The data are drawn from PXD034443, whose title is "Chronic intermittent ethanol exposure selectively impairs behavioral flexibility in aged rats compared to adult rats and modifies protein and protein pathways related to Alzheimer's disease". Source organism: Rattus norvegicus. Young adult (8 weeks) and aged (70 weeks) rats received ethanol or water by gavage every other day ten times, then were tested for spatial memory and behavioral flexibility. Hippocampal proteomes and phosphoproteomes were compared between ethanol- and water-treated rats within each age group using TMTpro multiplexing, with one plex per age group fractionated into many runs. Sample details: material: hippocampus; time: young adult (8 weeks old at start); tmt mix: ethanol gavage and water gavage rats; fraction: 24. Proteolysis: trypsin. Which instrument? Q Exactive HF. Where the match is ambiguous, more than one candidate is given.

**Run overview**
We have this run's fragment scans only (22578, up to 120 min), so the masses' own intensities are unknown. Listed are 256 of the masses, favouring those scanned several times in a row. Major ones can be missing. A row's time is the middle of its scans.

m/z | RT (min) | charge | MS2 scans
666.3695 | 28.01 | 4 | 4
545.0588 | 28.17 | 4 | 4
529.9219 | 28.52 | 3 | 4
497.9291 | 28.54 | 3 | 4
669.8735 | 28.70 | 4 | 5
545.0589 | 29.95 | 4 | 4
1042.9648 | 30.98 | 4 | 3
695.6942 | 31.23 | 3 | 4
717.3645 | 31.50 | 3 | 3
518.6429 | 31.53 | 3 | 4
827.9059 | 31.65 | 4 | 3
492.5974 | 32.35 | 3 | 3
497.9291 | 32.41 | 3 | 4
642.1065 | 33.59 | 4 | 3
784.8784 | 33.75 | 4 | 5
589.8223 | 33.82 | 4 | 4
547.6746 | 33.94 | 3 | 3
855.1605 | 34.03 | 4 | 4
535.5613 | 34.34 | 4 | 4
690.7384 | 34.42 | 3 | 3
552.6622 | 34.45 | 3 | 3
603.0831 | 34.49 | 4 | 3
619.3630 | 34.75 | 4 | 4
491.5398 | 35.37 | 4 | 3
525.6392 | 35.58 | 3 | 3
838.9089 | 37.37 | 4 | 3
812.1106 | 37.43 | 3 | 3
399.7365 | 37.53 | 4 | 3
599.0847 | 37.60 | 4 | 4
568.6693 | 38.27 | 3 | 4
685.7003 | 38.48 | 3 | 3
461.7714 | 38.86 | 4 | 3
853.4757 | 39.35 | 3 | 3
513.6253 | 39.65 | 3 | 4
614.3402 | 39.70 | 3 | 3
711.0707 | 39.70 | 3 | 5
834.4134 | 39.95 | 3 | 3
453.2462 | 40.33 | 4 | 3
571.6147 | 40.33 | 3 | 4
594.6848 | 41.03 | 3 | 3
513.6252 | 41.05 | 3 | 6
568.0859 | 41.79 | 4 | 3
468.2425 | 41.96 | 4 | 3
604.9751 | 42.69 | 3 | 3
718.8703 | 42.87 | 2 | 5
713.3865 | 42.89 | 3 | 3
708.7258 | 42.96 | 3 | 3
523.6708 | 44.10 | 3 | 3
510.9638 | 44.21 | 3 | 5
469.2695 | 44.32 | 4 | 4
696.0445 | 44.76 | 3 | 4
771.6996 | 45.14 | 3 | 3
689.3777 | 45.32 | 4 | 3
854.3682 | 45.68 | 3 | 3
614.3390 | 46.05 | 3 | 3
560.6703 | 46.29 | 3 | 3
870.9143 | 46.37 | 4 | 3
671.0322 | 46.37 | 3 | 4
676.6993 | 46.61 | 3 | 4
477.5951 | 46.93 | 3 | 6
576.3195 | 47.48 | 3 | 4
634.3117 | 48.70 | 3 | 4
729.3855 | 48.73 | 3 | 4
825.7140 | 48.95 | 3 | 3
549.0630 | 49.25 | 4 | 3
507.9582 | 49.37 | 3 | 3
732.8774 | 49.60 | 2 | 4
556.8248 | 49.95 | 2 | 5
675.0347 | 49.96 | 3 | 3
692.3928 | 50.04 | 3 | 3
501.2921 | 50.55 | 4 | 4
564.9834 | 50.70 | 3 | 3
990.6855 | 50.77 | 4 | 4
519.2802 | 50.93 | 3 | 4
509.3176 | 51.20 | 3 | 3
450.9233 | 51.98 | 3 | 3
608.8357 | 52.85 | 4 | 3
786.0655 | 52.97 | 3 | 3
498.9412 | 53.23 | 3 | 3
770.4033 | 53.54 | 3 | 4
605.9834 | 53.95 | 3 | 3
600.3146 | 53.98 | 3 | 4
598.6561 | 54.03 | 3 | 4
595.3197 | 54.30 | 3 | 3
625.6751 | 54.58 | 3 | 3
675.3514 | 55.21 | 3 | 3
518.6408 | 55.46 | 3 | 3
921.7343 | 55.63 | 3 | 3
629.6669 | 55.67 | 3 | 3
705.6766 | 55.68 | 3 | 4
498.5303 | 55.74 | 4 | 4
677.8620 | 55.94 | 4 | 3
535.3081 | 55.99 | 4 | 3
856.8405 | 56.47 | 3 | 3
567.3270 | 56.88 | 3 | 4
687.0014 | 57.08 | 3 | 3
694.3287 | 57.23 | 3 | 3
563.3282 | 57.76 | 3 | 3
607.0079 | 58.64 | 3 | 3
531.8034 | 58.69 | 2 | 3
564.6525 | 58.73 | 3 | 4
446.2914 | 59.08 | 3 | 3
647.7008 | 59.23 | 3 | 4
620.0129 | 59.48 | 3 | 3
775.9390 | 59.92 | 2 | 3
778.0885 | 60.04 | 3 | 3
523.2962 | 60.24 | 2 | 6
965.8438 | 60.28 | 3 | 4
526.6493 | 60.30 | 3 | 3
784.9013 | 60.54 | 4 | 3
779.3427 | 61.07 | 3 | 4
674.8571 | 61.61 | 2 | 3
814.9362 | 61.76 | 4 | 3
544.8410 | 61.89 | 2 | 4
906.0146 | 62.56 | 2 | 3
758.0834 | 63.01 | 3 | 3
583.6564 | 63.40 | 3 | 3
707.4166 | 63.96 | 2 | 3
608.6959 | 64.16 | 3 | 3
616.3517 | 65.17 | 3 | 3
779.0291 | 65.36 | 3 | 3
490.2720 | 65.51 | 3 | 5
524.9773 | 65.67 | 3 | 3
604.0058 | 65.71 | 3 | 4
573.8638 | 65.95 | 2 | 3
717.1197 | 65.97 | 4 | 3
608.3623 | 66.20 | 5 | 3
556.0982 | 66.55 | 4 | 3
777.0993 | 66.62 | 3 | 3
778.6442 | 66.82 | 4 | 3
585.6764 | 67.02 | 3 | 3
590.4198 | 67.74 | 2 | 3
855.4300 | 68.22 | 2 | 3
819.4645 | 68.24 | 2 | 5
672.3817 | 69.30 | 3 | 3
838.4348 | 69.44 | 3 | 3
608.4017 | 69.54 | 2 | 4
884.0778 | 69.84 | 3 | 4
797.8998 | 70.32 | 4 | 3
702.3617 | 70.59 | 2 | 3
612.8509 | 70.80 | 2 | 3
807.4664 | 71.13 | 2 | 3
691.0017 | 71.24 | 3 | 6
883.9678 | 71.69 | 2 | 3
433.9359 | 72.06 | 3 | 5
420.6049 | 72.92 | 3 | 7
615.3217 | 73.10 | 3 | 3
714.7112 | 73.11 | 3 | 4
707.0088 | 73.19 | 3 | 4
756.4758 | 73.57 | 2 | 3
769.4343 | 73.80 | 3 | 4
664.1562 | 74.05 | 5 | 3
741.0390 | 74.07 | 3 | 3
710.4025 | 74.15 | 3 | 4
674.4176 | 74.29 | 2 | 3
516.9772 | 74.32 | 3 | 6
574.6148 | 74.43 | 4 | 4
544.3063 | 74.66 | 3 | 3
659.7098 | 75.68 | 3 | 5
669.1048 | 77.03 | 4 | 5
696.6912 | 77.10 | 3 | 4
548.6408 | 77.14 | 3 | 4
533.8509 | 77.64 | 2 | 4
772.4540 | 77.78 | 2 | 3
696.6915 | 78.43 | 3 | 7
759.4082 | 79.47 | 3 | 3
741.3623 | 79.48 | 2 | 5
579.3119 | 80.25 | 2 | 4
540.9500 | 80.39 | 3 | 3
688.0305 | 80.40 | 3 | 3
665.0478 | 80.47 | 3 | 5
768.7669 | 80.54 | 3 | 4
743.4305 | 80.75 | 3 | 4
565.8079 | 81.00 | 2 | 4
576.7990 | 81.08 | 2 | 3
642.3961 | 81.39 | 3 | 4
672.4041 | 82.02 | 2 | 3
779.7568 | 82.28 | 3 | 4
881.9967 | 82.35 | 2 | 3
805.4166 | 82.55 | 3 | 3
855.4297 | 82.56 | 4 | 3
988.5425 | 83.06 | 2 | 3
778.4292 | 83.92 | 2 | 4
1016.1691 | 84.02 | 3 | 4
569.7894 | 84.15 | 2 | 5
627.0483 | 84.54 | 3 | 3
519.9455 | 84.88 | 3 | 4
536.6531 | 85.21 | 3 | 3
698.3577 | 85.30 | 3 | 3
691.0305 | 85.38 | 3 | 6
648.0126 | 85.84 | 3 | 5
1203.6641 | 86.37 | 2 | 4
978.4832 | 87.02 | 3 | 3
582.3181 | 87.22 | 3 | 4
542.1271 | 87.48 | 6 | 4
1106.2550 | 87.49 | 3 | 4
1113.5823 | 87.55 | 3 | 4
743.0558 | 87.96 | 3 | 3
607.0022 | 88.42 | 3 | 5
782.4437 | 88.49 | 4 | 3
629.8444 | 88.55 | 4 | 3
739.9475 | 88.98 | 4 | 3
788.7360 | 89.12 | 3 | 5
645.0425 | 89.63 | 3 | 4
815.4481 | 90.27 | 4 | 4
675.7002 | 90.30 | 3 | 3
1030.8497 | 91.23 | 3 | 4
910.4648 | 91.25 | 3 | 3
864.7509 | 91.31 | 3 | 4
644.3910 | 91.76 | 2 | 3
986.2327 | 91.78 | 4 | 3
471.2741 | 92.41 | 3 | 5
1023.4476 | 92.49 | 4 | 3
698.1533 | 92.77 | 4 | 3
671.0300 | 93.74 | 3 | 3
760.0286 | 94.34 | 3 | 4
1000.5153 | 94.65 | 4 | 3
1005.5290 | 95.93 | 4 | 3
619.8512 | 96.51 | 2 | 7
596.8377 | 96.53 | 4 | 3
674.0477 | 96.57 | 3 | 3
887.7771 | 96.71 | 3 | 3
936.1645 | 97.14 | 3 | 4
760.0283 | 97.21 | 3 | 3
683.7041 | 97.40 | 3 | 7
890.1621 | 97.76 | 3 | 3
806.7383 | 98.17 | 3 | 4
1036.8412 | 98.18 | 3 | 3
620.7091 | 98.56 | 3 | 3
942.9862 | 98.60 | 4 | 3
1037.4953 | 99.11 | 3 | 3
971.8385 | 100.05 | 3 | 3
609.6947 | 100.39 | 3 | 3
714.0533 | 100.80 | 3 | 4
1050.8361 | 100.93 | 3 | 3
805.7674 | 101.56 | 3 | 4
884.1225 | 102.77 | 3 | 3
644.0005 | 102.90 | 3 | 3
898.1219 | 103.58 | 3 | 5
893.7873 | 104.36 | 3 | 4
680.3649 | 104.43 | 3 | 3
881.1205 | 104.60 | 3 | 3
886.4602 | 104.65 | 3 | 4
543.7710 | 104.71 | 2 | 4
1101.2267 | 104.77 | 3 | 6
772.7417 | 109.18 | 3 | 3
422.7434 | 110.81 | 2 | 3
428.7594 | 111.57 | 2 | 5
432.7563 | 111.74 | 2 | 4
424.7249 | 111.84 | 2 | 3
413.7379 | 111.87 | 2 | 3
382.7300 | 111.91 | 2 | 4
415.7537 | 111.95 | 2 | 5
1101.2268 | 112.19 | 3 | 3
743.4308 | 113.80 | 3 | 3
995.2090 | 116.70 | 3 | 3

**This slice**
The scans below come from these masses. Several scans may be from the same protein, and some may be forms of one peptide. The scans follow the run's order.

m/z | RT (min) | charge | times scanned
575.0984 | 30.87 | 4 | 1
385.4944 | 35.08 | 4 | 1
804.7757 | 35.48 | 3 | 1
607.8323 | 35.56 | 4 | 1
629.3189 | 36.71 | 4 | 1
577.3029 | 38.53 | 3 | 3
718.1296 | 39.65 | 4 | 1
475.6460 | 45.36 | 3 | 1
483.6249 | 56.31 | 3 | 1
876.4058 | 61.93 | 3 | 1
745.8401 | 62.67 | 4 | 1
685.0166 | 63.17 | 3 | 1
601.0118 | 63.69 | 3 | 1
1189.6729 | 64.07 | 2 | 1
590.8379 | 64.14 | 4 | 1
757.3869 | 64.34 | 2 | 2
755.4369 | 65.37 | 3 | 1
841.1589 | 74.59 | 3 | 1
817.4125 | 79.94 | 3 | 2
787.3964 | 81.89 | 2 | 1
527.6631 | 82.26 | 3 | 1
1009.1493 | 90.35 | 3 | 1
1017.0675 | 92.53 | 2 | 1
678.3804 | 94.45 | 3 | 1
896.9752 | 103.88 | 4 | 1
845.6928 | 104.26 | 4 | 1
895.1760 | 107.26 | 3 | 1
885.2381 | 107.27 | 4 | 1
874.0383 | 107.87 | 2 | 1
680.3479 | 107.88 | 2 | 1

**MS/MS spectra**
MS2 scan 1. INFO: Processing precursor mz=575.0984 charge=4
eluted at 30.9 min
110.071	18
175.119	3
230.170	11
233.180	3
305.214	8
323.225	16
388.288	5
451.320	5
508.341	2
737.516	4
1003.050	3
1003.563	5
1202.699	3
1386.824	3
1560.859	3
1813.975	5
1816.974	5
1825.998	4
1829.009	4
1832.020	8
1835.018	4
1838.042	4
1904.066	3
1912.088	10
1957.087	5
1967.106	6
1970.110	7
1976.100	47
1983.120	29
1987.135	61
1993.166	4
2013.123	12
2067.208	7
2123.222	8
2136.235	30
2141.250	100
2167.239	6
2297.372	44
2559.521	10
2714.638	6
Marked peaks: no assignments
Candidates, best first: unidentified

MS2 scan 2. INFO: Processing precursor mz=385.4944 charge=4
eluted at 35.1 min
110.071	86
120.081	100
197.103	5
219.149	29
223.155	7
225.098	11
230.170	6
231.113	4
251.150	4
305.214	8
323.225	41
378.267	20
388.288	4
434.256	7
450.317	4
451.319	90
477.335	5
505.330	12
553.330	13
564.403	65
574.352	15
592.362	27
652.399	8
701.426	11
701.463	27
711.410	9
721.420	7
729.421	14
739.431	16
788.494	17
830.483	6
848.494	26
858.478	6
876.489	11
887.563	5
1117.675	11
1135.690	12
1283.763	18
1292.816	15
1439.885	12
Marked peaks: 110.071: immonium H | 120.081: immonium F | 197.103: int(SH-CO) | 223.155: int(HI-CO) | 225.098: int(SH) | 251.150: int(HI) | 305.214: tag ion | 451.319: y1 | 564.403: y2 | 652.399: b3 | 701.463: y3 | 788.494: y4 | 887.563: y5 | 1117.675: y7-H2O
Candidates, best first:
- (tmtpro)-VFTVSHIK(tmtpro) (98%)
Protein: Synaptic vesicle glycoprotein 2B (Sv2b, Q63564)

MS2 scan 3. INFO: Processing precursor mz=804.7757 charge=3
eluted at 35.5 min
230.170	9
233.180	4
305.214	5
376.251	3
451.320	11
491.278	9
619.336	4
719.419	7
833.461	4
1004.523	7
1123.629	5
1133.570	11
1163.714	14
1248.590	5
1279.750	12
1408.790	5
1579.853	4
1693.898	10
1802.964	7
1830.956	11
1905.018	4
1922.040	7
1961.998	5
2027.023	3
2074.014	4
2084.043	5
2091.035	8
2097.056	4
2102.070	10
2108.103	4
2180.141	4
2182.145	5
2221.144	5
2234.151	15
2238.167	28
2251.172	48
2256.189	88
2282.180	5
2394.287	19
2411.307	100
Marked peaks: 305.214: tag ion | 376.251: b1 | 451.320: y1 | 491.278: b2 | 619.336: b3 | 719.419: y3 | 833.461: y4 | 1004.523: y6 | 1133.570: y7 | 1248.590: y8 | 1279.750: b6 | 1408.790: b7 | 1579.853: b9 | 1693.898: b10 | 1802.964: a11 | 1830.956: b11 | 1905.018: y11-NH3 | 1922.040: y11 | 1961.998: b12
Candidates, best first:
- (tmtpro)-ADQLK(tmtpro)DEGNNHMK(tmtpro) (99%)
Protein: Small glutamine-rich tetratricopeptide repeat-containing protein beta (Sgtb, Q80W98)

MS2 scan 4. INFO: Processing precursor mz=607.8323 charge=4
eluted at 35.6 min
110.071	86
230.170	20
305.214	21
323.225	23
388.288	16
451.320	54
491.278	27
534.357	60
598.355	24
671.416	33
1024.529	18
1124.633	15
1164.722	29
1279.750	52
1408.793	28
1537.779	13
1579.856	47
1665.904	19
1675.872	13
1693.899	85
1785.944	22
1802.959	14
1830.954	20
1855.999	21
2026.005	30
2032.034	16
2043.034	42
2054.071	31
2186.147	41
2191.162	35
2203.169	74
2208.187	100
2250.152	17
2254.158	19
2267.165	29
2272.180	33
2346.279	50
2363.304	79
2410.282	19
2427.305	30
Against scan 3, this peptide measures about 15.99 Da heavier. The peaks in common include that scan's b2, b6, b7, b9, b10, b11 and y1.
Marked peaks: 110.071: immonium H | 305.214: tag ion | 451.320: y1 | 491.278: b2 | 534.357: y2-CH4SO | 598.355: y2 | 671.416: y3-CH4SO | 1164.722: b5 | 1279.750: b6 | 1408.793: b7 | 1579.856: b9 | 1665.904: a10 | 1693.899: b10 | 1802.959: a11 | 1830.954: b11
Candidates, best first:
- (tmtpro)-ADQLK(tmtpro)DEGNNHM(ox)K(tmtpro) (99%)
Protein: Small glutamine-rich tetratricopeptide repeat-containing protein beta (Sgtb, Q80W98)

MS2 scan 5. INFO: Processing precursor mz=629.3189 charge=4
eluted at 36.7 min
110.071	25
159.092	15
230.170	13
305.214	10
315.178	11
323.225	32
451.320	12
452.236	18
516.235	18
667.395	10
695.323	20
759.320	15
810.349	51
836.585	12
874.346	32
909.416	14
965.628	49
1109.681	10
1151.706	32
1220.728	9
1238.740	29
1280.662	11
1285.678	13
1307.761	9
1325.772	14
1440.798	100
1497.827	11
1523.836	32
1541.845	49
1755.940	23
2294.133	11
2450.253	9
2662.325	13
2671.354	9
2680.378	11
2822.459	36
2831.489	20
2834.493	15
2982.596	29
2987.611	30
Marked peaks: 110.071: immonium H | 159.092: immonium W | 305.214: tag ion | 315.178: y3-CH4SO | 452.236: y4-CH4SO | 516.235: y4 | 695.323: y6-CH4SO | 759.320: y6 | 810.349: y7-CH4SO | 836.585: b2 | 874.346: y7 | 909.416: y8-CH4SO | 965.628: b3 | 1151.706: b4 | 1220.728: b5-H2O | 1238.740: b5 | 1307.761: b6-H2O | 1325.772: b6 | 1440.798: b7 | 1523.836: b8-H2O | 1541.845: b8 | 1755.940: b10
Candidates, best first:
- (tmtpro)-K(tmtpro)VEWSSDTVDNEHM(ox)GR (99%)
Protein: E3 ubiquitin-protein ligase PPP1R11 (Ppp1r11, Q6MFY6)

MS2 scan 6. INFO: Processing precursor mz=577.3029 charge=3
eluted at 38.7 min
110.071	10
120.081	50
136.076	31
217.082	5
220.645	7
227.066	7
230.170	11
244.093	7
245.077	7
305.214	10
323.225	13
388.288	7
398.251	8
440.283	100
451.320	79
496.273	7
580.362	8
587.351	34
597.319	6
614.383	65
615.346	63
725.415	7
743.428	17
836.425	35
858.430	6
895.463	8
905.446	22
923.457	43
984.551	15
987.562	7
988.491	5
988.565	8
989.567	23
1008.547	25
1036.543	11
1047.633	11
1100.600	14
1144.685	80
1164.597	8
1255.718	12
Marked peaks: 120.081: immonium F | 136.076: immonium Y | 217.082: int(DE-CO) | 227.066: int(DE-H2O) | 244.093: int(QD) | 245.077: int(DE) | 305.214: tag ion | 440.283: a1 | 451.320: y1 | 587.351: a2 | 614.383: y2 | 615.346: b2 | 725.415: y3-H2O | 743.428: y3 | 858.430: b4
Candidates, best first:
- (tmtpro)-YFQDEEYK(tmtpro) (99%)
Protein: Synaptic vesicle glycoprotein 2B (Sv2b, Q63564)

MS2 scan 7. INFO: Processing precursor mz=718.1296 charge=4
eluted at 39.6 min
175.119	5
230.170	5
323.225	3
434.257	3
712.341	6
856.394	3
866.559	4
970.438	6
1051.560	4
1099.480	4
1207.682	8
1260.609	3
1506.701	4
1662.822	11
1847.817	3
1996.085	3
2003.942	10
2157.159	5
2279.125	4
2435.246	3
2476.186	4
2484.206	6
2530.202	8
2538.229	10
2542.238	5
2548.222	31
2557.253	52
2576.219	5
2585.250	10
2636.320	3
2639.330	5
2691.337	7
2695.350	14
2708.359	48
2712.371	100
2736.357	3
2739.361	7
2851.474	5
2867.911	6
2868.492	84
Marked peaks: 175.119: y1 | 434.257: b1 | 712.341: y5 | 856.394: y7 | 866.559: b2 | 970.438: y8 | 1099.480: y9 | 1207.682: b5 | 1662.822: y11 | 1996.085: b9-H2O | 2003.942: y14
Candidates, best first:
- (tmtpro)-EK(tmtpro)PEDMK(tmtpro)ENGSPYNYR (99%)
Protein: Signal-induced proliferation-associated 1-like protein 1 (Sipa1l1, O35412)

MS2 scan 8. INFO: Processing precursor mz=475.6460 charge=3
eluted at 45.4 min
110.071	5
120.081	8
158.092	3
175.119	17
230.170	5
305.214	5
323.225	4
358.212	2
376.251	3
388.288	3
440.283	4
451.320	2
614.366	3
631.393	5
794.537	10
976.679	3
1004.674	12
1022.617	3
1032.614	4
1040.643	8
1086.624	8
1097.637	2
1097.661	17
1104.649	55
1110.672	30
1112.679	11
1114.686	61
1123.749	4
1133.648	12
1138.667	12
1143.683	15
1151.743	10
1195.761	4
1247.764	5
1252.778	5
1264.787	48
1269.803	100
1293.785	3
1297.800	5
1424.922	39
Marked peaks: 120.081: immonium F | 158.092: y1-NH3 | 175.119: y1 | 305.214: tag ion | 614.366: y5-NH3 | 631.393: y5 | 794.537: b2 | 976.679: a4 | 1004.674: b4 | 1123.749: a5 | 1151.743: b5 | 1424.922: precursor
Candidates, best first:
- (tmtpro)-GK(tmtpro)PLFVR (90%)
Protein: Cytochrome b-c1 complex subunit Rieske, mitochondrial (Uqcrfs1, P20788)

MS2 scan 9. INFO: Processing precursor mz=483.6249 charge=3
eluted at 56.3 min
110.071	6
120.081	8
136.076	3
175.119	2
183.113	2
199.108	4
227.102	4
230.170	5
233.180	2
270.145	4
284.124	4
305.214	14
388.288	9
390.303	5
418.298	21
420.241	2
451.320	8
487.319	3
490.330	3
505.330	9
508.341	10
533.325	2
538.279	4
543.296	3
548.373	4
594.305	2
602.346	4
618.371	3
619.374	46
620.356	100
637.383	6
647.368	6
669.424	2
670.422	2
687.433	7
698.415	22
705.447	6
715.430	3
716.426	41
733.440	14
Marked peaks: no assignments
Candidates, best first: unknown

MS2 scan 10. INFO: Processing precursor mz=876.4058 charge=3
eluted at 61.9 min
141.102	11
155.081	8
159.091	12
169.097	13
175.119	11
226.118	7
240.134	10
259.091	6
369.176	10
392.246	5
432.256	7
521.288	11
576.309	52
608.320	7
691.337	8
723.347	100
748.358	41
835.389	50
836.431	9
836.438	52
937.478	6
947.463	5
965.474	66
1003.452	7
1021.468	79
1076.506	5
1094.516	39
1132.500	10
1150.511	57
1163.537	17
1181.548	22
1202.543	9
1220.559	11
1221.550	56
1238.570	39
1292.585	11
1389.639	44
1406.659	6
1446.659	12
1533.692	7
Marked peaks: 141.102: int(PA-CO) | 155.081: int(GP) | 159.091: immonium W | 169.097: int(PA) | 175.119: y1 | 226.118: int(GPA) | 240.134: int(PAA) | 259.091: int(EE) | 369.176: int(PAAE) | 392.246: b1 | 432.256: y4 | 521.288: b2 | 576.309: y6 | 608.320: b3 | 691.337: y7 | 723.347: b4 | 748.358: y8 | 835.389: y9 | 836.431: b5 | 937.478: a6 | 947.463: b6-H2O | 965.474: b6 | 1003.452: y10-H2O | 1021.468: y10 | 1076.506: b7-H2O | 1094.516: b7 | 1132.500: y11-H2O | 1150.511: y11 | 1163.537: b8-H2O | 1181.548: b8 | 1220.559: b9-H2O | 1221.550: y12 | 1238.570: b9 | 1292.585: y13 | 1389.639: y14 | 1406.659: b11 | 1446.659: y15 | 1533.692: y16
Candidates, best first:
- (tmtpro)-SESDLEESGPAAEWSGDGSGSLR (99%)
Protein: Kinesin light chain (Klc2, A0A8I5Y868)

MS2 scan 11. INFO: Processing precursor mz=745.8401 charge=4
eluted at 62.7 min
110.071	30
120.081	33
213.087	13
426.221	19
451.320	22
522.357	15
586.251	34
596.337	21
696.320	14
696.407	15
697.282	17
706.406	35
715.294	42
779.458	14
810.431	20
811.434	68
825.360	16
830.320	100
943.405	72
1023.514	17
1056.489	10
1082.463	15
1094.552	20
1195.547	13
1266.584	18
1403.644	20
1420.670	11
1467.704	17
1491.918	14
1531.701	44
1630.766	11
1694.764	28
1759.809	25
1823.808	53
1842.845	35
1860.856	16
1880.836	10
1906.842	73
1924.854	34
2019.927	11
Marked peaks: 110.071: immonium H | 426.221: y4 | 586.251: y5 | 696.320: b3 | 697.282: y6-H2O | 715.294: y6 | 825.360: b4 | 830.320: y7 | 943.405: y8 | 1056.489: y9 | 1082.463: b6 | 1195.547: b7 | 1266.584: b8 | 1403.644: b9 | 1467.704: b10-CH4SO | 1531.701: b10 | 1630.766: b11-CH4SO | 1694.764: b11 | 1759.809: b12-CH4SO | 1823.808: b12 | 1860.856: b13-CH4SO | 1906.842: b13-H2O | 1924.854: b13 | 2019.927: b14-H2O
Candidates, best first:
- (tmtpro)-M(ox)EDEEQLAHQYETIIDEC(cam)GHGR (99%)
Protein: Synaptic vesicle glycoprotein 2B (Sv2b, Q63564)

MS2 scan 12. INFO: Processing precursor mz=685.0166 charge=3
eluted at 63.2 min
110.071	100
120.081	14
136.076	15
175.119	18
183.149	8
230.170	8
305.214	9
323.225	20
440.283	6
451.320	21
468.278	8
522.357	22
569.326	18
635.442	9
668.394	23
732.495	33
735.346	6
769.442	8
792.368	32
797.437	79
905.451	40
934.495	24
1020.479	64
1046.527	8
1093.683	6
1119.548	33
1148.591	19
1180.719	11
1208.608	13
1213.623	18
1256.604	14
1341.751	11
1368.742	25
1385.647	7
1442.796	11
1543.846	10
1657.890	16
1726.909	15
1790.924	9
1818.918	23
Marked peaks: 110.071: immonium H | 136.076: immonium Y | 175.119: y1 | 305.214: tag ion | 440.283: a1 | 468.278: b1 | 569.326: b2 | 668.394: b3 | 735.346: y5 | 769.442: a4 | 792.368: y6 | 797.437: b4 | 905.451: y7 | 934.495: b5 | 1020.479: y8 | 1119.548: y9 | 1148.591: b7 | 1256.604: y10 | 1385.647: y11
Candidates, best first:
- (tmtpro)-YTVEHVDLGAYYYR (99%)
Protein: Signal-induced proliferation-associated 1-like protein 1 (Sipa1l1, O35412)

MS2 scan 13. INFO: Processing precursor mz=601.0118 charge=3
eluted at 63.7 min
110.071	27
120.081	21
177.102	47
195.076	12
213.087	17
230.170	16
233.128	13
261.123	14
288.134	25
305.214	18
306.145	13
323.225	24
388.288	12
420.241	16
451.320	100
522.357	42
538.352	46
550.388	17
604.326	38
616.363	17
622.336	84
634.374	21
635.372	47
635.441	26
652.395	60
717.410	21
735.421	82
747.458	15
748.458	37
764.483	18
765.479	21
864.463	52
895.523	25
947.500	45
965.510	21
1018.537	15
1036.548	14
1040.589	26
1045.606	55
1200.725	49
Marked peaks: 305.214: tag ion | 420.241: b1 | 451.320: y1 | 538.352: y2 | 604.326: b3-H2O | 622.336: b3 | 635.372: y3-NH3 | 652.395: y3 | 717.410: b4-H2O | 735.421: b4 | 748.458: y4-NH3 | 765.479: y4 | 864.463: b5 | 947.500: b6-H2O | 965.510: b6 | 1018.537: b7-H2O | 1036.548: b7
Candidates, best first:
- (tmtpro)-DTTLETALNSK(tmtpro) (99%)
Protein: SWI/SNF-related matrix-associated actin-dependent regulator of chromatin a2 (Smarca2, Q6DUH4)

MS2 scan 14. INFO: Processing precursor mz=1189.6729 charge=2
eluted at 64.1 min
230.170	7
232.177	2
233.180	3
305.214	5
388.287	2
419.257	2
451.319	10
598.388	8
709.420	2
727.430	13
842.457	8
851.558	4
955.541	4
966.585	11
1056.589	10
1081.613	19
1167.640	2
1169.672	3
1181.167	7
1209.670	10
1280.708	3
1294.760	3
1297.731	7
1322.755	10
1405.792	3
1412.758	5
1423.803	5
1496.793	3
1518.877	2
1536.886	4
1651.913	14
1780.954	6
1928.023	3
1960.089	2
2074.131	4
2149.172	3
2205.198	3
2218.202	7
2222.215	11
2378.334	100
Marked peaks: 305.214: tag ion | 419.257: b1 | 451.319: y1 | 598.388: y2 | 709.420: y3-H2O | 727.430: y3 | 842.457: y4 | 851.558: b2 | 955.541: y5 | 966.585: b3 | 1056.589: y6 | 1081.613: b4 | 1169.672: y7 | 1181.167: precursor-NH3 2+ | 1209.670: b5 | 1280.708: y8-NH3 | 1294.760: a6 | 1297.731: y8 | 1322.755: b6 | 1405.792: b7-H2O | 1412.758: y9 | 1423.803: b7 | 1518.877: b8-H2O | 1536.886: b8 | 1651.913: b9 | 1780.954: b10 | 1928.023: b11 | 1960.089: y11 | 2378.334: precursor
Candidates, best first:
- (tmtpro)-NK(tmtpro)DDQITLDEFK(tmtpro) (99%)
Protein: Visinin-like protein 1 (Vsnl1, P62762)

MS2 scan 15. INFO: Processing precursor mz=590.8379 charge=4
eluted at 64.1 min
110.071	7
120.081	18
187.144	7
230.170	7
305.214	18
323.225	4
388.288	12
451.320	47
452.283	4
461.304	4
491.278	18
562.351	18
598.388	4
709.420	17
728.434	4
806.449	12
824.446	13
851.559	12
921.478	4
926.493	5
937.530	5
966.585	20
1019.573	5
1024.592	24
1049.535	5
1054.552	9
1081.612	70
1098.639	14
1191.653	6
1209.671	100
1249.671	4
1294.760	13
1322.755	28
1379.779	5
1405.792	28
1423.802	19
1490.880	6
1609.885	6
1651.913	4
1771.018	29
Marked peaks: no assignments
Candidates, best first: unknown

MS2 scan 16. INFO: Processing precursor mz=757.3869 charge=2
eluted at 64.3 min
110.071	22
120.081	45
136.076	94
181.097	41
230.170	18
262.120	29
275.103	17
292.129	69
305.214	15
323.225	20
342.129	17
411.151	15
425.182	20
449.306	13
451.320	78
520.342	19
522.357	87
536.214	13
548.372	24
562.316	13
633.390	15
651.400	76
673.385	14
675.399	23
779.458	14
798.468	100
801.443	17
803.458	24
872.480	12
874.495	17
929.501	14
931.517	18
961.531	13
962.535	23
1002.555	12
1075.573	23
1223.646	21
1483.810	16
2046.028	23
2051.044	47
Marked peaks: 120.081: immonium F | 136.076: immonium Y | 262.120: int(FN) | 275.103: b2-NH3 | 292.129: b2 | 305.214: tag ion | 425.182: int(FNY) | 451.320: y1 | 522.357: y2 | 536.214: b4-NH3 | 633.390: y3-H2O | 651.400: y3 | 798.468: y4 | 961.531: y5 | 1075.573: y6
Candidates, best first:
- YQFNYFEAK(tmtpro) (99%)
Protein: Hyaluronan and proteoglycan link protein 2 (Hapln2, Q9ESM2)

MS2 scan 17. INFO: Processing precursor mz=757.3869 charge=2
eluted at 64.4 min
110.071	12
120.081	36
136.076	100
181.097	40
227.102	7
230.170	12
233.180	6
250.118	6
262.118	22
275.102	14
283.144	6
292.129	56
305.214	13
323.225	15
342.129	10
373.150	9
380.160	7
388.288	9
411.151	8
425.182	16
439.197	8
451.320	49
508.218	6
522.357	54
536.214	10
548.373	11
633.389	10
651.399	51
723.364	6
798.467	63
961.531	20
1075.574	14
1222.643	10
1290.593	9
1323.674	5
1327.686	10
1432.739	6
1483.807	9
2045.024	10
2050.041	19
Same precursor as scan 16 and at about the same time. The peaks in common include scan 16's b2, y1, y2, y3, y4, y5 and y6.
Marked peaks: 120.081: immonium F | 136.076: immonium Y | 262.118: int(FN) | 275.102: b2-NH3 | 292.129: b2 | 305.214: tag ion | 425.182: int(FNY) | 439.197: b3 | 451.320: y1 | 522.357: y2 | 536.214: b4-NH3 | 633.389: y3-H2O | 651.399: y3 | 798.467: y4 | 961.531: y5 | 1075.574: y6 | 1222.643: y7
Candidates, best first:
- YQFNYFEAK(tmtpro) (99%)
Protein: Hyaluronan and proteoglycan link protein 2 (Hapln2, Q9ESM2)

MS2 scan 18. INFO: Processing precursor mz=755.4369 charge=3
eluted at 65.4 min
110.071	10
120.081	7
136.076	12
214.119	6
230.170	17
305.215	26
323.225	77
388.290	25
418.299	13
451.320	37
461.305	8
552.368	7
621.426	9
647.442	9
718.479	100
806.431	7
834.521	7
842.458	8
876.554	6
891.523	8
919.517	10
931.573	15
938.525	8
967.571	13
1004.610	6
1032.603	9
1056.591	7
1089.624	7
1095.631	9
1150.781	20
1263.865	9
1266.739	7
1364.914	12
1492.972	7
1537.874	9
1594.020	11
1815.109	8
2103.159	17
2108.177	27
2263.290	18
Against scan 14, this peptide measures about 114.04 Da lighter. Shared peaks include scan 14's y1, y4 and y6. Shifted by that mass: scan 14's b4 to 967.571 (b3 here), b5 to 1095.631 (b4 here), b9 to 1537.874 (b8 here).
Marked peaks: 120.081: immonium F | 305.215: tag ion | 451.320: y1 | 842.458: y4 | 967.571: b3 | 1056.591: y6 | 1095.631: b4 | 1537.874: b8
Candidates, best first:
- (tmtpro)-K(tmtpro)DDQITLDEFK(tmtpro) (99%)
Protein: Visinin-like protein 1 (Vsnl1, P62762)

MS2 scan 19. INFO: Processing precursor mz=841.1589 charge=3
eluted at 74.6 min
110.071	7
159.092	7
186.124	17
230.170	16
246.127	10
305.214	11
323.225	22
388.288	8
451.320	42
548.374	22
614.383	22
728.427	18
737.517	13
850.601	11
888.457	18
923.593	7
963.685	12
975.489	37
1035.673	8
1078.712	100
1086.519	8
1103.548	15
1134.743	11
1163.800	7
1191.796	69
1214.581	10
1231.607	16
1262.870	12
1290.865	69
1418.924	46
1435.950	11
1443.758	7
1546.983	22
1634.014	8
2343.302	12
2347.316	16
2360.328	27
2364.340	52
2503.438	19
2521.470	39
Marked peaks: 305.214: tag ion | 451.320: y1 | 614.383: y2 | 728.427: y3 | 737.517: b1 | 850.601: b2 | 888.457: y4 | 963.685: b3 | 975.489: y5 | 1078.712: b4 | 1086.519: y6-NH3 | 1103.548: y6 | 1163.800: a5 | 1191.796: b5 | 1214.581: y7-NH3 | 1231.607: y7 | 1262.870: a6 | 1290.865: b6 | 1418.924: b7 | 1443.758: y9 | 1546.983: b8 | 1634.014: b9 | 2521.470: precursor
Candidates, best first:
- (tmtpro)-K(tmtpro)LLDLVQQSC(cam)NYK(tmtpro) (99%)
Protein: NHP2-like protein 1 (Snu13, P55770)

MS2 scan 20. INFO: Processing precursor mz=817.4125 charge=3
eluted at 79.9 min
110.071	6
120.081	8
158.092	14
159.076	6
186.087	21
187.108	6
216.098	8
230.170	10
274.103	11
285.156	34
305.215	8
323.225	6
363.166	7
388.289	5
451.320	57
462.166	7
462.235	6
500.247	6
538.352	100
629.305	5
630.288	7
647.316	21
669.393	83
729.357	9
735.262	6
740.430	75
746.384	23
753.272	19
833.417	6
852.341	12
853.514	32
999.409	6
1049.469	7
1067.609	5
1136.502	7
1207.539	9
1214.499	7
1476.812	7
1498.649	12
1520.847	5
Marked peaks: 120.081: immonium F | 158.092: a2 | 159.076: int(SA) | 186.087: b2 | 187.108: int(VS) | 216.098: int(SQ) | 274.103: int(SAD) | 285.156: b3 | 305.215: tag ion | 363.166: int(SQF) | 451.320: y1 | 462.235: int(VSQF) | 500.247: b5 | 538.352: y2 | 629.305: b6-H2O | 630.288: b6-NH3 | 647.316: b6 | 669.393: y3 | 729.357: b7-NH3 | 740.430: y4 | 746.384: b7 | 833.417: b8 | 853.514: y5 | 1049.469: b10-H2O | 1067.609: y7 | 1136.502: b11-H2O | 1207.539: b12-H2O | 1498.649: b15
Candidates, best first:
- NAVSQFVSSM(ox)SASADVLAMSK(tmtpro) (99%)
Protein: Cytochrome b-c1 complex subunit Rieske, mitochondrial (Uqcrfs1, P20788)

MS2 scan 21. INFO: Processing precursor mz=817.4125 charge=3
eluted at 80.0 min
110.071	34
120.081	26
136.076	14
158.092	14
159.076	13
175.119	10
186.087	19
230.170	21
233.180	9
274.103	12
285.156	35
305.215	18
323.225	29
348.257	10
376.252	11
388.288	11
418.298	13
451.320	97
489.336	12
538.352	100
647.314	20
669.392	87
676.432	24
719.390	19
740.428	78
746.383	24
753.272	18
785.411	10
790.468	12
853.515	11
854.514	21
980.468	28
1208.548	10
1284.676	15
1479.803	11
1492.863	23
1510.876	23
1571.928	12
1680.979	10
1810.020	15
The same precursor as scan 20 and at about the same time. The peaks in common include that scan's b3, b6, b7, y1, y2, y3, y4 and y5.
Marked peaks: 120.081: immonium F | 158.092: a2 | 159.076: int(SA) | 186.087: b2 | 274.103: int(SAD) | 285.156: b3 | 305.215: tag ion | 451.320: y1 | 538.352: y2 | 647.314: b6 | 669.392: y3 | 740.428: y4 | 746.383: b7 | 853.515: y5
Candidates, best first:
- NAVSQFVSSM(ox)SASADVLAMSK(tmtpro) (90%)
Protein: Cytochrome b-c1 complex subunit Rieske, mitochondrial (Uqcrfs1, P20788)

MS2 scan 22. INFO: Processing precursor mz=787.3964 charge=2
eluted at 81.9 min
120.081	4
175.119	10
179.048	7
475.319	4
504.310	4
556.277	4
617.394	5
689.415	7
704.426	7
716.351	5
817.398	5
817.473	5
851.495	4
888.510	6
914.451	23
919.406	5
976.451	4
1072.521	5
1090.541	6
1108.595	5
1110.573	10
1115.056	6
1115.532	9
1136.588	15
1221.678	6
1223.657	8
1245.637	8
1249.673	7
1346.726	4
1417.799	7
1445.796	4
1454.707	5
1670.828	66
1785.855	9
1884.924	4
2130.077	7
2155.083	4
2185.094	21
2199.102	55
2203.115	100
Marked peaks: 120.081: immonium F | 179.048: y1 | 504.310: b2 | 617.394: b3 | 704.426: b4 | 851.495: b5
Candidates, best first:
- (tmtpro)-AQLSFNTDTLC(cam) (90%)
Protein: ATP-binding cassette sub-family A member 2 (Abca2, Q9ESR9)

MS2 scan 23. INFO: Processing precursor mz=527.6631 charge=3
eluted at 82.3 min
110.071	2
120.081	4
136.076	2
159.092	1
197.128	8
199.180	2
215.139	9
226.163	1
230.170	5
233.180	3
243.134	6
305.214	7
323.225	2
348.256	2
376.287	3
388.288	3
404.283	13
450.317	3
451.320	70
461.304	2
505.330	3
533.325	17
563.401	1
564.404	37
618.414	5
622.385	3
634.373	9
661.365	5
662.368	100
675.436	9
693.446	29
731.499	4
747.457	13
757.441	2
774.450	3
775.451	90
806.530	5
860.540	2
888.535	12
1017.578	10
Marked peaks: 215.139: int(EL-CO) | 226.163: y1 2+ | 243.134: int(EL) | 305.214: tag ion | 376.287: a1 | 404.283: b1 | 451.320: y1 | 505.330: a2 | 533.325: b2 | 564.404: y2 | 634.373: a3 | 662.368: b3 | 675.436: y3-H2O | 693.446: y3 | 747.457: a4 | 757.441: b4-H2O | 775.451: b4 | 806.530: y4 | 860.540: a5 | 888.535: b5 | 1017.578: b6
Candidates, best first:
- (tmtpro)-VEELIEIK(tmtpro) (99%)
Protein: FKBP-associated protein, isoform CRA_a (Glmn, A6KPI8)

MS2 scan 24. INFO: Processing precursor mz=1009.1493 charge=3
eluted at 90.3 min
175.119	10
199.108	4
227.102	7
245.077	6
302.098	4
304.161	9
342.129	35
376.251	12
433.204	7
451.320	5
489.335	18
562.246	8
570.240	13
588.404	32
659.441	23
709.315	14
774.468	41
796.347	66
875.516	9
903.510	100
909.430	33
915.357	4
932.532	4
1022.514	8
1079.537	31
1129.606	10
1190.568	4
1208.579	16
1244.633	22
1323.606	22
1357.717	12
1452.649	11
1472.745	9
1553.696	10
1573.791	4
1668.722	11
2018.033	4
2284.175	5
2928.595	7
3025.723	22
Marked peaks: 175.119: y1 | 199.108: int(EP-CO) | 227.102: int(EP) | 245.077: int(DE) | 302.098: int(DEG) | 304.161: y2 | 342.129: int(DEP) | 376.251: b1 | 433.204: y3 | 489.335: b2 | 562.246: y4 | 570.240: int(PEDLD) | 588.404: b3 | 659.441: b4 | 709.315: y5 | 774.468: b5 | 796.347: y6 | 875.516: a6 | 903.510: b6 | 909.430: y7 | 1022.514: y8 | 1079.537: y9 | 1129.606: b8 | 1190.568: y10-H2O | 1208.579: y10 | 1244.633: b9 | 1323.606: y11 | 1357.717: b10 | 1452.649: y12 | 1472.745: b11 | 1553.696: y13 | 1573.791: b12 | 1668.722: y14
Candidates, best first:
- (tmtpro)-ALVADEPEDLDTEDEGLISFEEER (99%)
Protein: ATP-binding cassette sub-family A member 2 (Abca2, Q9ESR9)

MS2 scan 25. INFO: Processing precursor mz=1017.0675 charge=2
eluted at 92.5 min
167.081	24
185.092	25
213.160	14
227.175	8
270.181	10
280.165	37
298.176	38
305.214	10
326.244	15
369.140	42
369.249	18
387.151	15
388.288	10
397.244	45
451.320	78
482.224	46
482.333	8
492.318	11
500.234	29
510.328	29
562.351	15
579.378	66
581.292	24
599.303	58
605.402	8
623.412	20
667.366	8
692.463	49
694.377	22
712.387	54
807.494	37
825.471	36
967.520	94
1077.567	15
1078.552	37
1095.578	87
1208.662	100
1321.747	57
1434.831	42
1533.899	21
Marked peaks: 167.081: int(PS-H2O) | 185.092: int(PS) | 213.160: int(IV) | 227.175: int(LL) | 280.165: int(PSI-H2O) | 298.176: int(PSI) | 305.214: tag ion | 326.244: int(IVL) | 369.140: b4-H2O | 387.151: b4 | 397.244: int(PSIV) | 451.320: y1 | 482.224: b5-H2O | 500.234: b5 | 510.328: int(PSIVL) | 562.351: y2-NH3 | 579.378: y2 | 581.292: b6-H2O | 599.303: b6 | 623.412: int(PSIVLL) | 692.463: y3 | 694.377: b7-H2O | 712.387: b7 | 807.494: y4 | 825.471: b8 | 967.520: y5 | 1077.567: y6-H2O | 1078.552: y6-NH3 | 1095.578: y6 | 1208.662: y7 | 1321.747: y8 | 1434.831: y9 | 1533.899: y10
Candidates, best first:
- SDPSIVLLLQC(cam)DIQK(tmtpro) (98%)
Protein: Visinin-like protein 1 (Vsnl1, P62762)

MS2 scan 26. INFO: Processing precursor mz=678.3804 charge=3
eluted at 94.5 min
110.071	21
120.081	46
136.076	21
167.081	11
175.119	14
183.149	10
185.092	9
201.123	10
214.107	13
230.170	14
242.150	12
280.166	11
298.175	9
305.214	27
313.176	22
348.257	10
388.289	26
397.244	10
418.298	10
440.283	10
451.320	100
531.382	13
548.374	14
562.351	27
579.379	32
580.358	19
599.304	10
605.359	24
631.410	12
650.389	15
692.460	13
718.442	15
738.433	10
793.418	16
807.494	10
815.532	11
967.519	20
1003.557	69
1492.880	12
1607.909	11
Same neutral mass as scan 25, in a different charge state, but 2 min later. The peaks in common include that scan's b6, y1, y2, y3, y4 and y5.
Marked peaks: 280.166: int(PSI-H2O) | 298.175: int(PSI) | 305.214: tag ion | 397.244: int(PSIV) | 451.320: y1 | 562.351: y2-NH3 | 579.379: y2 | 599.304: b6 | 692.460: y3 | 807.494: y4 | 967.519: y5
Candidates, best first:
- SDPSIVLLLQC(cam)DIQK(tmtpro) (90%)
Protein: Visinin-like protein 1 (Vsnl1, P62762)

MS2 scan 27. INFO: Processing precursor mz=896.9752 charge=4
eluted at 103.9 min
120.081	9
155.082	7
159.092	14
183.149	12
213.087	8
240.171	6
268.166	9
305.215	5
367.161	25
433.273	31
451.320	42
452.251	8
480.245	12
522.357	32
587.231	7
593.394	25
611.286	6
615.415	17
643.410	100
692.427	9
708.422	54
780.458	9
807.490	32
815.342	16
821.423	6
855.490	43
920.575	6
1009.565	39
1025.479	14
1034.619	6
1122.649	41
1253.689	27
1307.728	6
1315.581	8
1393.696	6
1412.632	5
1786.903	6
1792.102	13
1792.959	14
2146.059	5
Marked peaks: 155.082: int(PG) | 159.092: immonium W | 213.087: int(PD) | 268.166: int(PGL) | 305.215: tag ion | 367.161: int(PDPG) | 433.273: b1 | 451.320: y1 | 480.245: int(PDPGL) | 522.357: y2 | 587.231: int(PDTASD) | 593.394: y3 | 611.286: int(PDPGLM) | 615.415: a3 | 643.410: b3 | 708.422: y4 | 807.490: y5 | 855.490: b5 | 920.575: y6 | 1009.565: b7 | 1034.619: y7 | 1122.649: b8 | 1253.689: b9 | 1307.728: y9
Candidates, best first:
- (tmtpro)-QPIPDPGLMPLPDTASDLDWSNLVDAAK(tmtpro) (99%)
Protein: Signal-induced proliferation-associated 1-like protein 1 (Sipa1l1, O35412)

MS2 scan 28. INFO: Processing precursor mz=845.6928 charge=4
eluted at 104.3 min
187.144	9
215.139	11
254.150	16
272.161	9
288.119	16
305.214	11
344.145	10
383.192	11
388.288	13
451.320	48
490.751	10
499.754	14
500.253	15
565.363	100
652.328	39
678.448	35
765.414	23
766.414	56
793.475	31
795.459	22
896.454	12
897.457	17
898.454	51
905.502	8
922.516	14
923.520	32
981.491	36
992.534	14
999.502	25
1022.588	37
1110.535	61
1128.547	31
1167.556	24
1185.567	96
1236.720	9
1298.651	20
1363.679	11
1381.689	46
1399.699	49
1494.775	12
Marked peaks: 305.214: tag ion | 451.320: y1 | 795.459: b4 | 992.534: y6
Candidates, best first:
- (tmtpro)-FTLEPEDQGPLDIEWLISPSDNQK(tmtpro) (60%)
Protein: Coxsackievirus and adenovirus receptor homolog (Cxadr, Q9R066), if the peptide is right
Probably mixed in: (tmtpro)-MTDIMTEGITIVEDINK(tmtpro), charge 3, m/z 844.46; its peaks: 565.363: y2 | 652.328: b3 | 678.448: y3 | 765.414: b4 | 793.475: y4 | 896.454: b5 | 922.516: y5

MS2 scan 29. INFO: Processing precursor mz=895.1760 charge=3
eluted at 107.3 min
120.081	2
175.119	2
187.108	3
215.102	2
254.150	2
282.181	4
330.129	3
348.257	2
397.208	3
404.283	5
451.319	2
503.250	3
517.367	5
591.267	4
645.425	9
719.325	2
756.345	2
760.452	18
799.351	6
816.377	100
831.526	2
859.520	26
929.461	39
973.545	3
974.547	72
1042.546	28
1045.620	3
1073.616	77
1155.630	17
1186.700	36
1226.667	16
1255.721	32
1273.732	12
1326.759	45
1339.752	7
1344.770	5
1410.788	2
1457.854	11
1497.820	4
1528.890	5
Marked peaks: 175.119: y1 | 187.108: int(DV-CO) | 215.102: int(DV) | 330.129: int(DVD) | 404.283: b1 | 517.367: b2 | 591.267: y6 | 645.425: b3 | 719.325: y7 | 760.452: b4 | 799.351: y8-NH3 | 816.377: y8 | 831.526: a5 | 859.520: b5 | 929.461: y9 | 974.547: b6 | 1042.546: y10 | 1045.620: a7 | 1073.616: b7 | 1155.630: y11 | 1186.700: b8 | 1226.667: y12 | 1255.721: b9-H2O | 1273.732: b9 | 1326.759: b10-H2O | 1339.752: y13 | 1344.770: b10 | 1410.788: y14 | 1457.854: b11 | 1497.820: y15 | 1528.890: b12
Candidates, best first:
- (tmtpro)-VLQDVDVLSALALLLPQGAC(cam)AGR (99%)
Protein: ATP-binding cassette sub-family A member 2 (Abca2, Q9ESR9)

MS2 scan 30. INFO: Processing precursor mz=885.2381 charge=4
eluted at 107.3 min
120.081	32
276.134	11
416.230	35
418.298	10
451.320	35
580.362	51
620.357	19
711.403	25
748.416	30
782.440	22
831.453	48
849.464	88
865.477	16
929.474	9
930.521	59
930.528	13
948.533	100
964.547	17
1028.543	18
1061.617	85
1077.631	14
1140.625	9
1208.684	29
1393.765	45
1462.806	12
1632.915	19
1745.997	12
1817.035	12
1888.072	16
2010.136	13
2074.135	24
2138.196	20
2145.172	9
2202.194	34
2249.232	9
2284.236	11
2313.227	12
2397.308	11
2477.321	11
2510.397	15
Marked peaks: 120.081: immonium F | 276.134: int(FQ) | 418.298: b1 | 451.320: y1 | 580.362: y2 | 620.357: b3 | 711.403: y3 | 748.416: b4 | 782.440: y4 | 831.453: b5-H2O | 849.464: b5 | 865.477: y5-CH4SO | 929.474: y5 | 930.521: b6-H2O | 948.533: b6 | 964.547: y6-CH4SO | 1028.543: y6 | 1061.617: b7 | 1077.631: y7-CH4SO | 1208.684: b8 | 1393.765: b10 | 1462.806: y10 | 1632.915: y12 | 1745.997: y13 | 1817.035: y14 | 1888.072: y15 | 2010.136: y17-CH4SO | 2074.135: y17 | 2138.196: y19-CH4SO | 2145.172: y18 | 2202.194: y19 | 2284.236: b20 | 2313.227: y20-NH3 | 2397.308: b21 | 2477.321: y21 | 2510.397: b22
Candidates, best first:
- (tmtpro)-LSDQTVLFQGAGEAALGIAHLIVM(ox)AMEK(tmtpro) (99%)
Protein: NADP-dependent malic enzyme (Me1, P13697)

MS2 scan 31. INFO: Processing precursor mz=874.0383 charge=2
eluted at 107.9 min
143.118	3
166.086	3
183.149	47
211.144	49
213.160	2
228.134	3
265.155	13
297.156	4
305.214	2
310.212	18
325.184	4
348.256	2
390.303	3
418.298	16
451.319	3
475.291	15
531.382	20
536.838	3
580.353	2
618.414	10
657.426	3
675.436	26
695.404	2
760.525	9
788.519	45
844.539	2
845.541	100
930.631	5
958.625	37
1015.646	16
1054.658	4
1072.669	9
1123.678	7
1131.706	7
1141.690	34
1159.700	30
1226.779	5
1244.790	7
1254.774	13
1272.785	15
Marked peaks: 166.086: y1 | 183.149: int(LP-CO) | 211.144: int(LP) | 213.160: int(IV) | 228.134: int(GIG) | 265.155: y2 | 305.214: tag ion | 310.212: int(PIV) | 390.303: a1 | 418.298: b1 | 475.291: y4 | 531.382: b2 | 618.414: b3 | 657.426: b4-H2O | 675.436: b4 | 760.525: a5 | 788.519: b5 | 845.541: b6 | 930.631: a7 | 958.625: b7 | 1015.646: b8 | 1054.658: b9-H2O | 1072.669: b9 | 1131.706: a10 | 1141.690: b10-H2O | 1159.700: b10 | 1244.790: a11 | 1254.774: b11-H2O | 1272.785: b11
Candidates, best first:
- (tmtpro)-LISGIGIGGSLPIVF (99%)
Protein: Synaptic vesicle glycoprotein 2B (Sv2b, Q63564)

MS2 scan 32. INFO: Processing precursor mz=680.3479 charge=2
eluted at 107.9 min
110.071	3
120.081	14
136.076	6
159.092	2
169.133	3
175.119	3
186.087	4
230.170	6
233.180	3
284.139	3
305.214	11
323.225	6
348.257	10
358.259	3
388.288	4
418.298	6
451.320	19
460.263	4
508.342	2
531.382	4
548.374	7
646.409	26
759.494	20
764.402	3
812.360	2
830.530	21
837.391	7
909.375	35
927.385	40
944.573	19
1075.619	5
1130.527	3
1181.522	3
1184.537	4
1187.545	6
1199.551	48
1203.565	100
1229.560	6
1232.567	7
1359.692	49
Marked peaks: no assignments
Candidates, best first: unknown

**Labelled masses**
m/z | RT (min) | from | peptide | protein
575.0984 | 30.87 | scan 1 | unassigned | -
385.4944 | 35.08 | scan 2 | (tmtpro)-VFTVSHIK(tmtpro) | Sv2b
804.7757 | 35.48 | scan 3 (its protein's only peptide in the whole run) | (tmtpro)-ADQLK(tmtpro)DEGNNHMK(tmtpro) | Sgtb (rests on one peptide)
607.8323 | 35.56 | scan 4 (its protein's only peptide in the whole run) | (tmtpro)-ADQLK(tmtpro)DEGNNHM(ox)K(tmtpro) | Sgtb (rests on one peptide)
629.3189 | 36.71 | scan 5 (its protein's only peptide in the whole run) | (tmtpro)-K(tmtpro)VEWSSDTVDNEHM(ox)GR | Ppp1r11 (rests on one peptide)
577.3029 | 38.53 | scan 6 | (tmtpro)-YFQDEEYK(tmtpro) | Sv2b
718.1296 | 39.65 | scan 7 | (tmtpro)-EK(tmtpro)PEDMK(tmtpro)ENGSPYNYR | Sipa1l1
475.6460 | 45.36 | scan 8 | (tmtpro)-GK(tmtpro)PLFVR | Uqcrfs1
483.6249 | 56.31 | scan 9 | unassigned | -
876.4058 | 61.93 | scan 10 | (tmtpro)-SESDLEESGPAAEWSGDGSGSLR | Klc2
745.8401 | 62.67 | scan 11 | (tmtpro)-M(ox)EDEEQLAHQYETIIDEC(cam)GHGR | Sv2b
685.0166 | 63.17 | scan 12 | (tmtpro)-YTVEHVDLGAYYYR | Sipa1l1
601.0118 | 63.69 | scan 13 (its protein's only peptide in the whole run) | (tmtpro)-DTTLETALNSK(tmtpro) | Smarca2 (rests on one peptide)
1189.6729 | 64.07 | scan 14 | (tmtpro)-NK(tmtpro)DDQITLDEFK(tmtpro) | Vsnl1
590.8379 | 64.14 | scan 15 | unassigned | -
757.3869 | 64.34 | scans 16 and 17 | YQFNYFEAK(tmtpro) | Hapln2
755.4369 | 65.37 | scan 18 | (tmtpro)-K(tmtpro)DDQITLDEFK(tmtpro) | Vsnl1
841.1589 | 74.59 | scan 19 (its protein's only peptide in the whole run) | (tmtpro)-K(tmtpro)LLDLVQQSC(cam)NYK(tmtpro) | Snu13 (rests on one peptide)
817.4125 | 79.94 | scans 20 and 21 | NAVSQFVSSM(ox)SASADVLAMSK(tmtpro) | Uqcrfs1
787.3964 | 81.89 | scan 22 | (tmtpro)-AQLSFNTDTLC(cam) | Abca2
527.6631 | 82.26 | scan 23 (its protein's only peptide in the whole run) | (tmtpro)-VEELIEIK(tmtpro) | Glmn (rests on one peptide)
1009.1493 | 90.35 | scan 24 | (tmtpro)-ALVADEPEDLDTEDEGLISFEEER | Abca2
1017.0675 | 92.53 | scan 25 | SDPSIVLLLQC(cam)DIQK(tmtpro) | Vsnl1
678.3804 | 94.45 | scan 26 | SDPSIVLLLQC(cam)DIQK(tmtpro) | Vsnl1
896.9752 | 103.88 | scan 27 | (tmtpro)-QPIPDPGLMPLPDTASDLDWSNLVDAAK(tmtpro) | Sipa1l1
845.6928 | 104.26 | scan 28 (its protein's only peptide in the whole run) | (tmtpro)-FTLEPEDQGPLDIEWLISPSDNQK(tmtpro) (uncertain) | Cxadr, if the peptide is right (rests on one peptide)
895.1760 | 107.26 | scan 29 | (tmtpro)-VLQDVDVLSALALLLPQGAC(cam)AGR | Abca2
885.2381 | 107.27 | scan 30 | (tmtpro)-LSDQTVLFQGAGEAALGIAHLIVM(ox)AMEK(tmtpro) | Me1
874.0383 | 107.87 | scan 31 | (tmtpro)-LISGIGIGGSLPIVF | Sv2b
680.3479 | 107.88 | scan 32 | unassigned | -

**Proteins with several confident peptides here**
- Scans 2, 6, 11 and 31: 4 peptides of Synaptic vesicle glycoprotein 2B (Sv2b, Q63564). These scans cover residues 85-106, 206-220, 334-341 and 417-424 of its 683 residues.
- Scans 7, 12 and 27: 3 peptides of Signal-induced proliferation-associated 1-like protein 1 (Sipa1l1, O35412). These scans cover residues 480-493, 521-536 and 1678-1705 of its 1822 residues.
- Scans 8, 20 and 21: 2 peptides of Cytochrome b-c1 complex subunit Rieske, mitochondrial (Uqcrfs1, P20788). These scans cover residues 131-151 and 171-177 of its 274 residues.
- Scans 14, 18, 25 and 26: 3 peptides of Visinin-like protein 1 (Vsnl1, P62762). These scans cover residues 161-172 and 177-191 of its 191 residues.
- Scans 22, 24 and 29: 3 peptides of ATP-binding cassette sub-family A member 2 (Abca2, Q9ESR9). These scans cover residues 332-354 and 2400-2434 of its 2434 residues.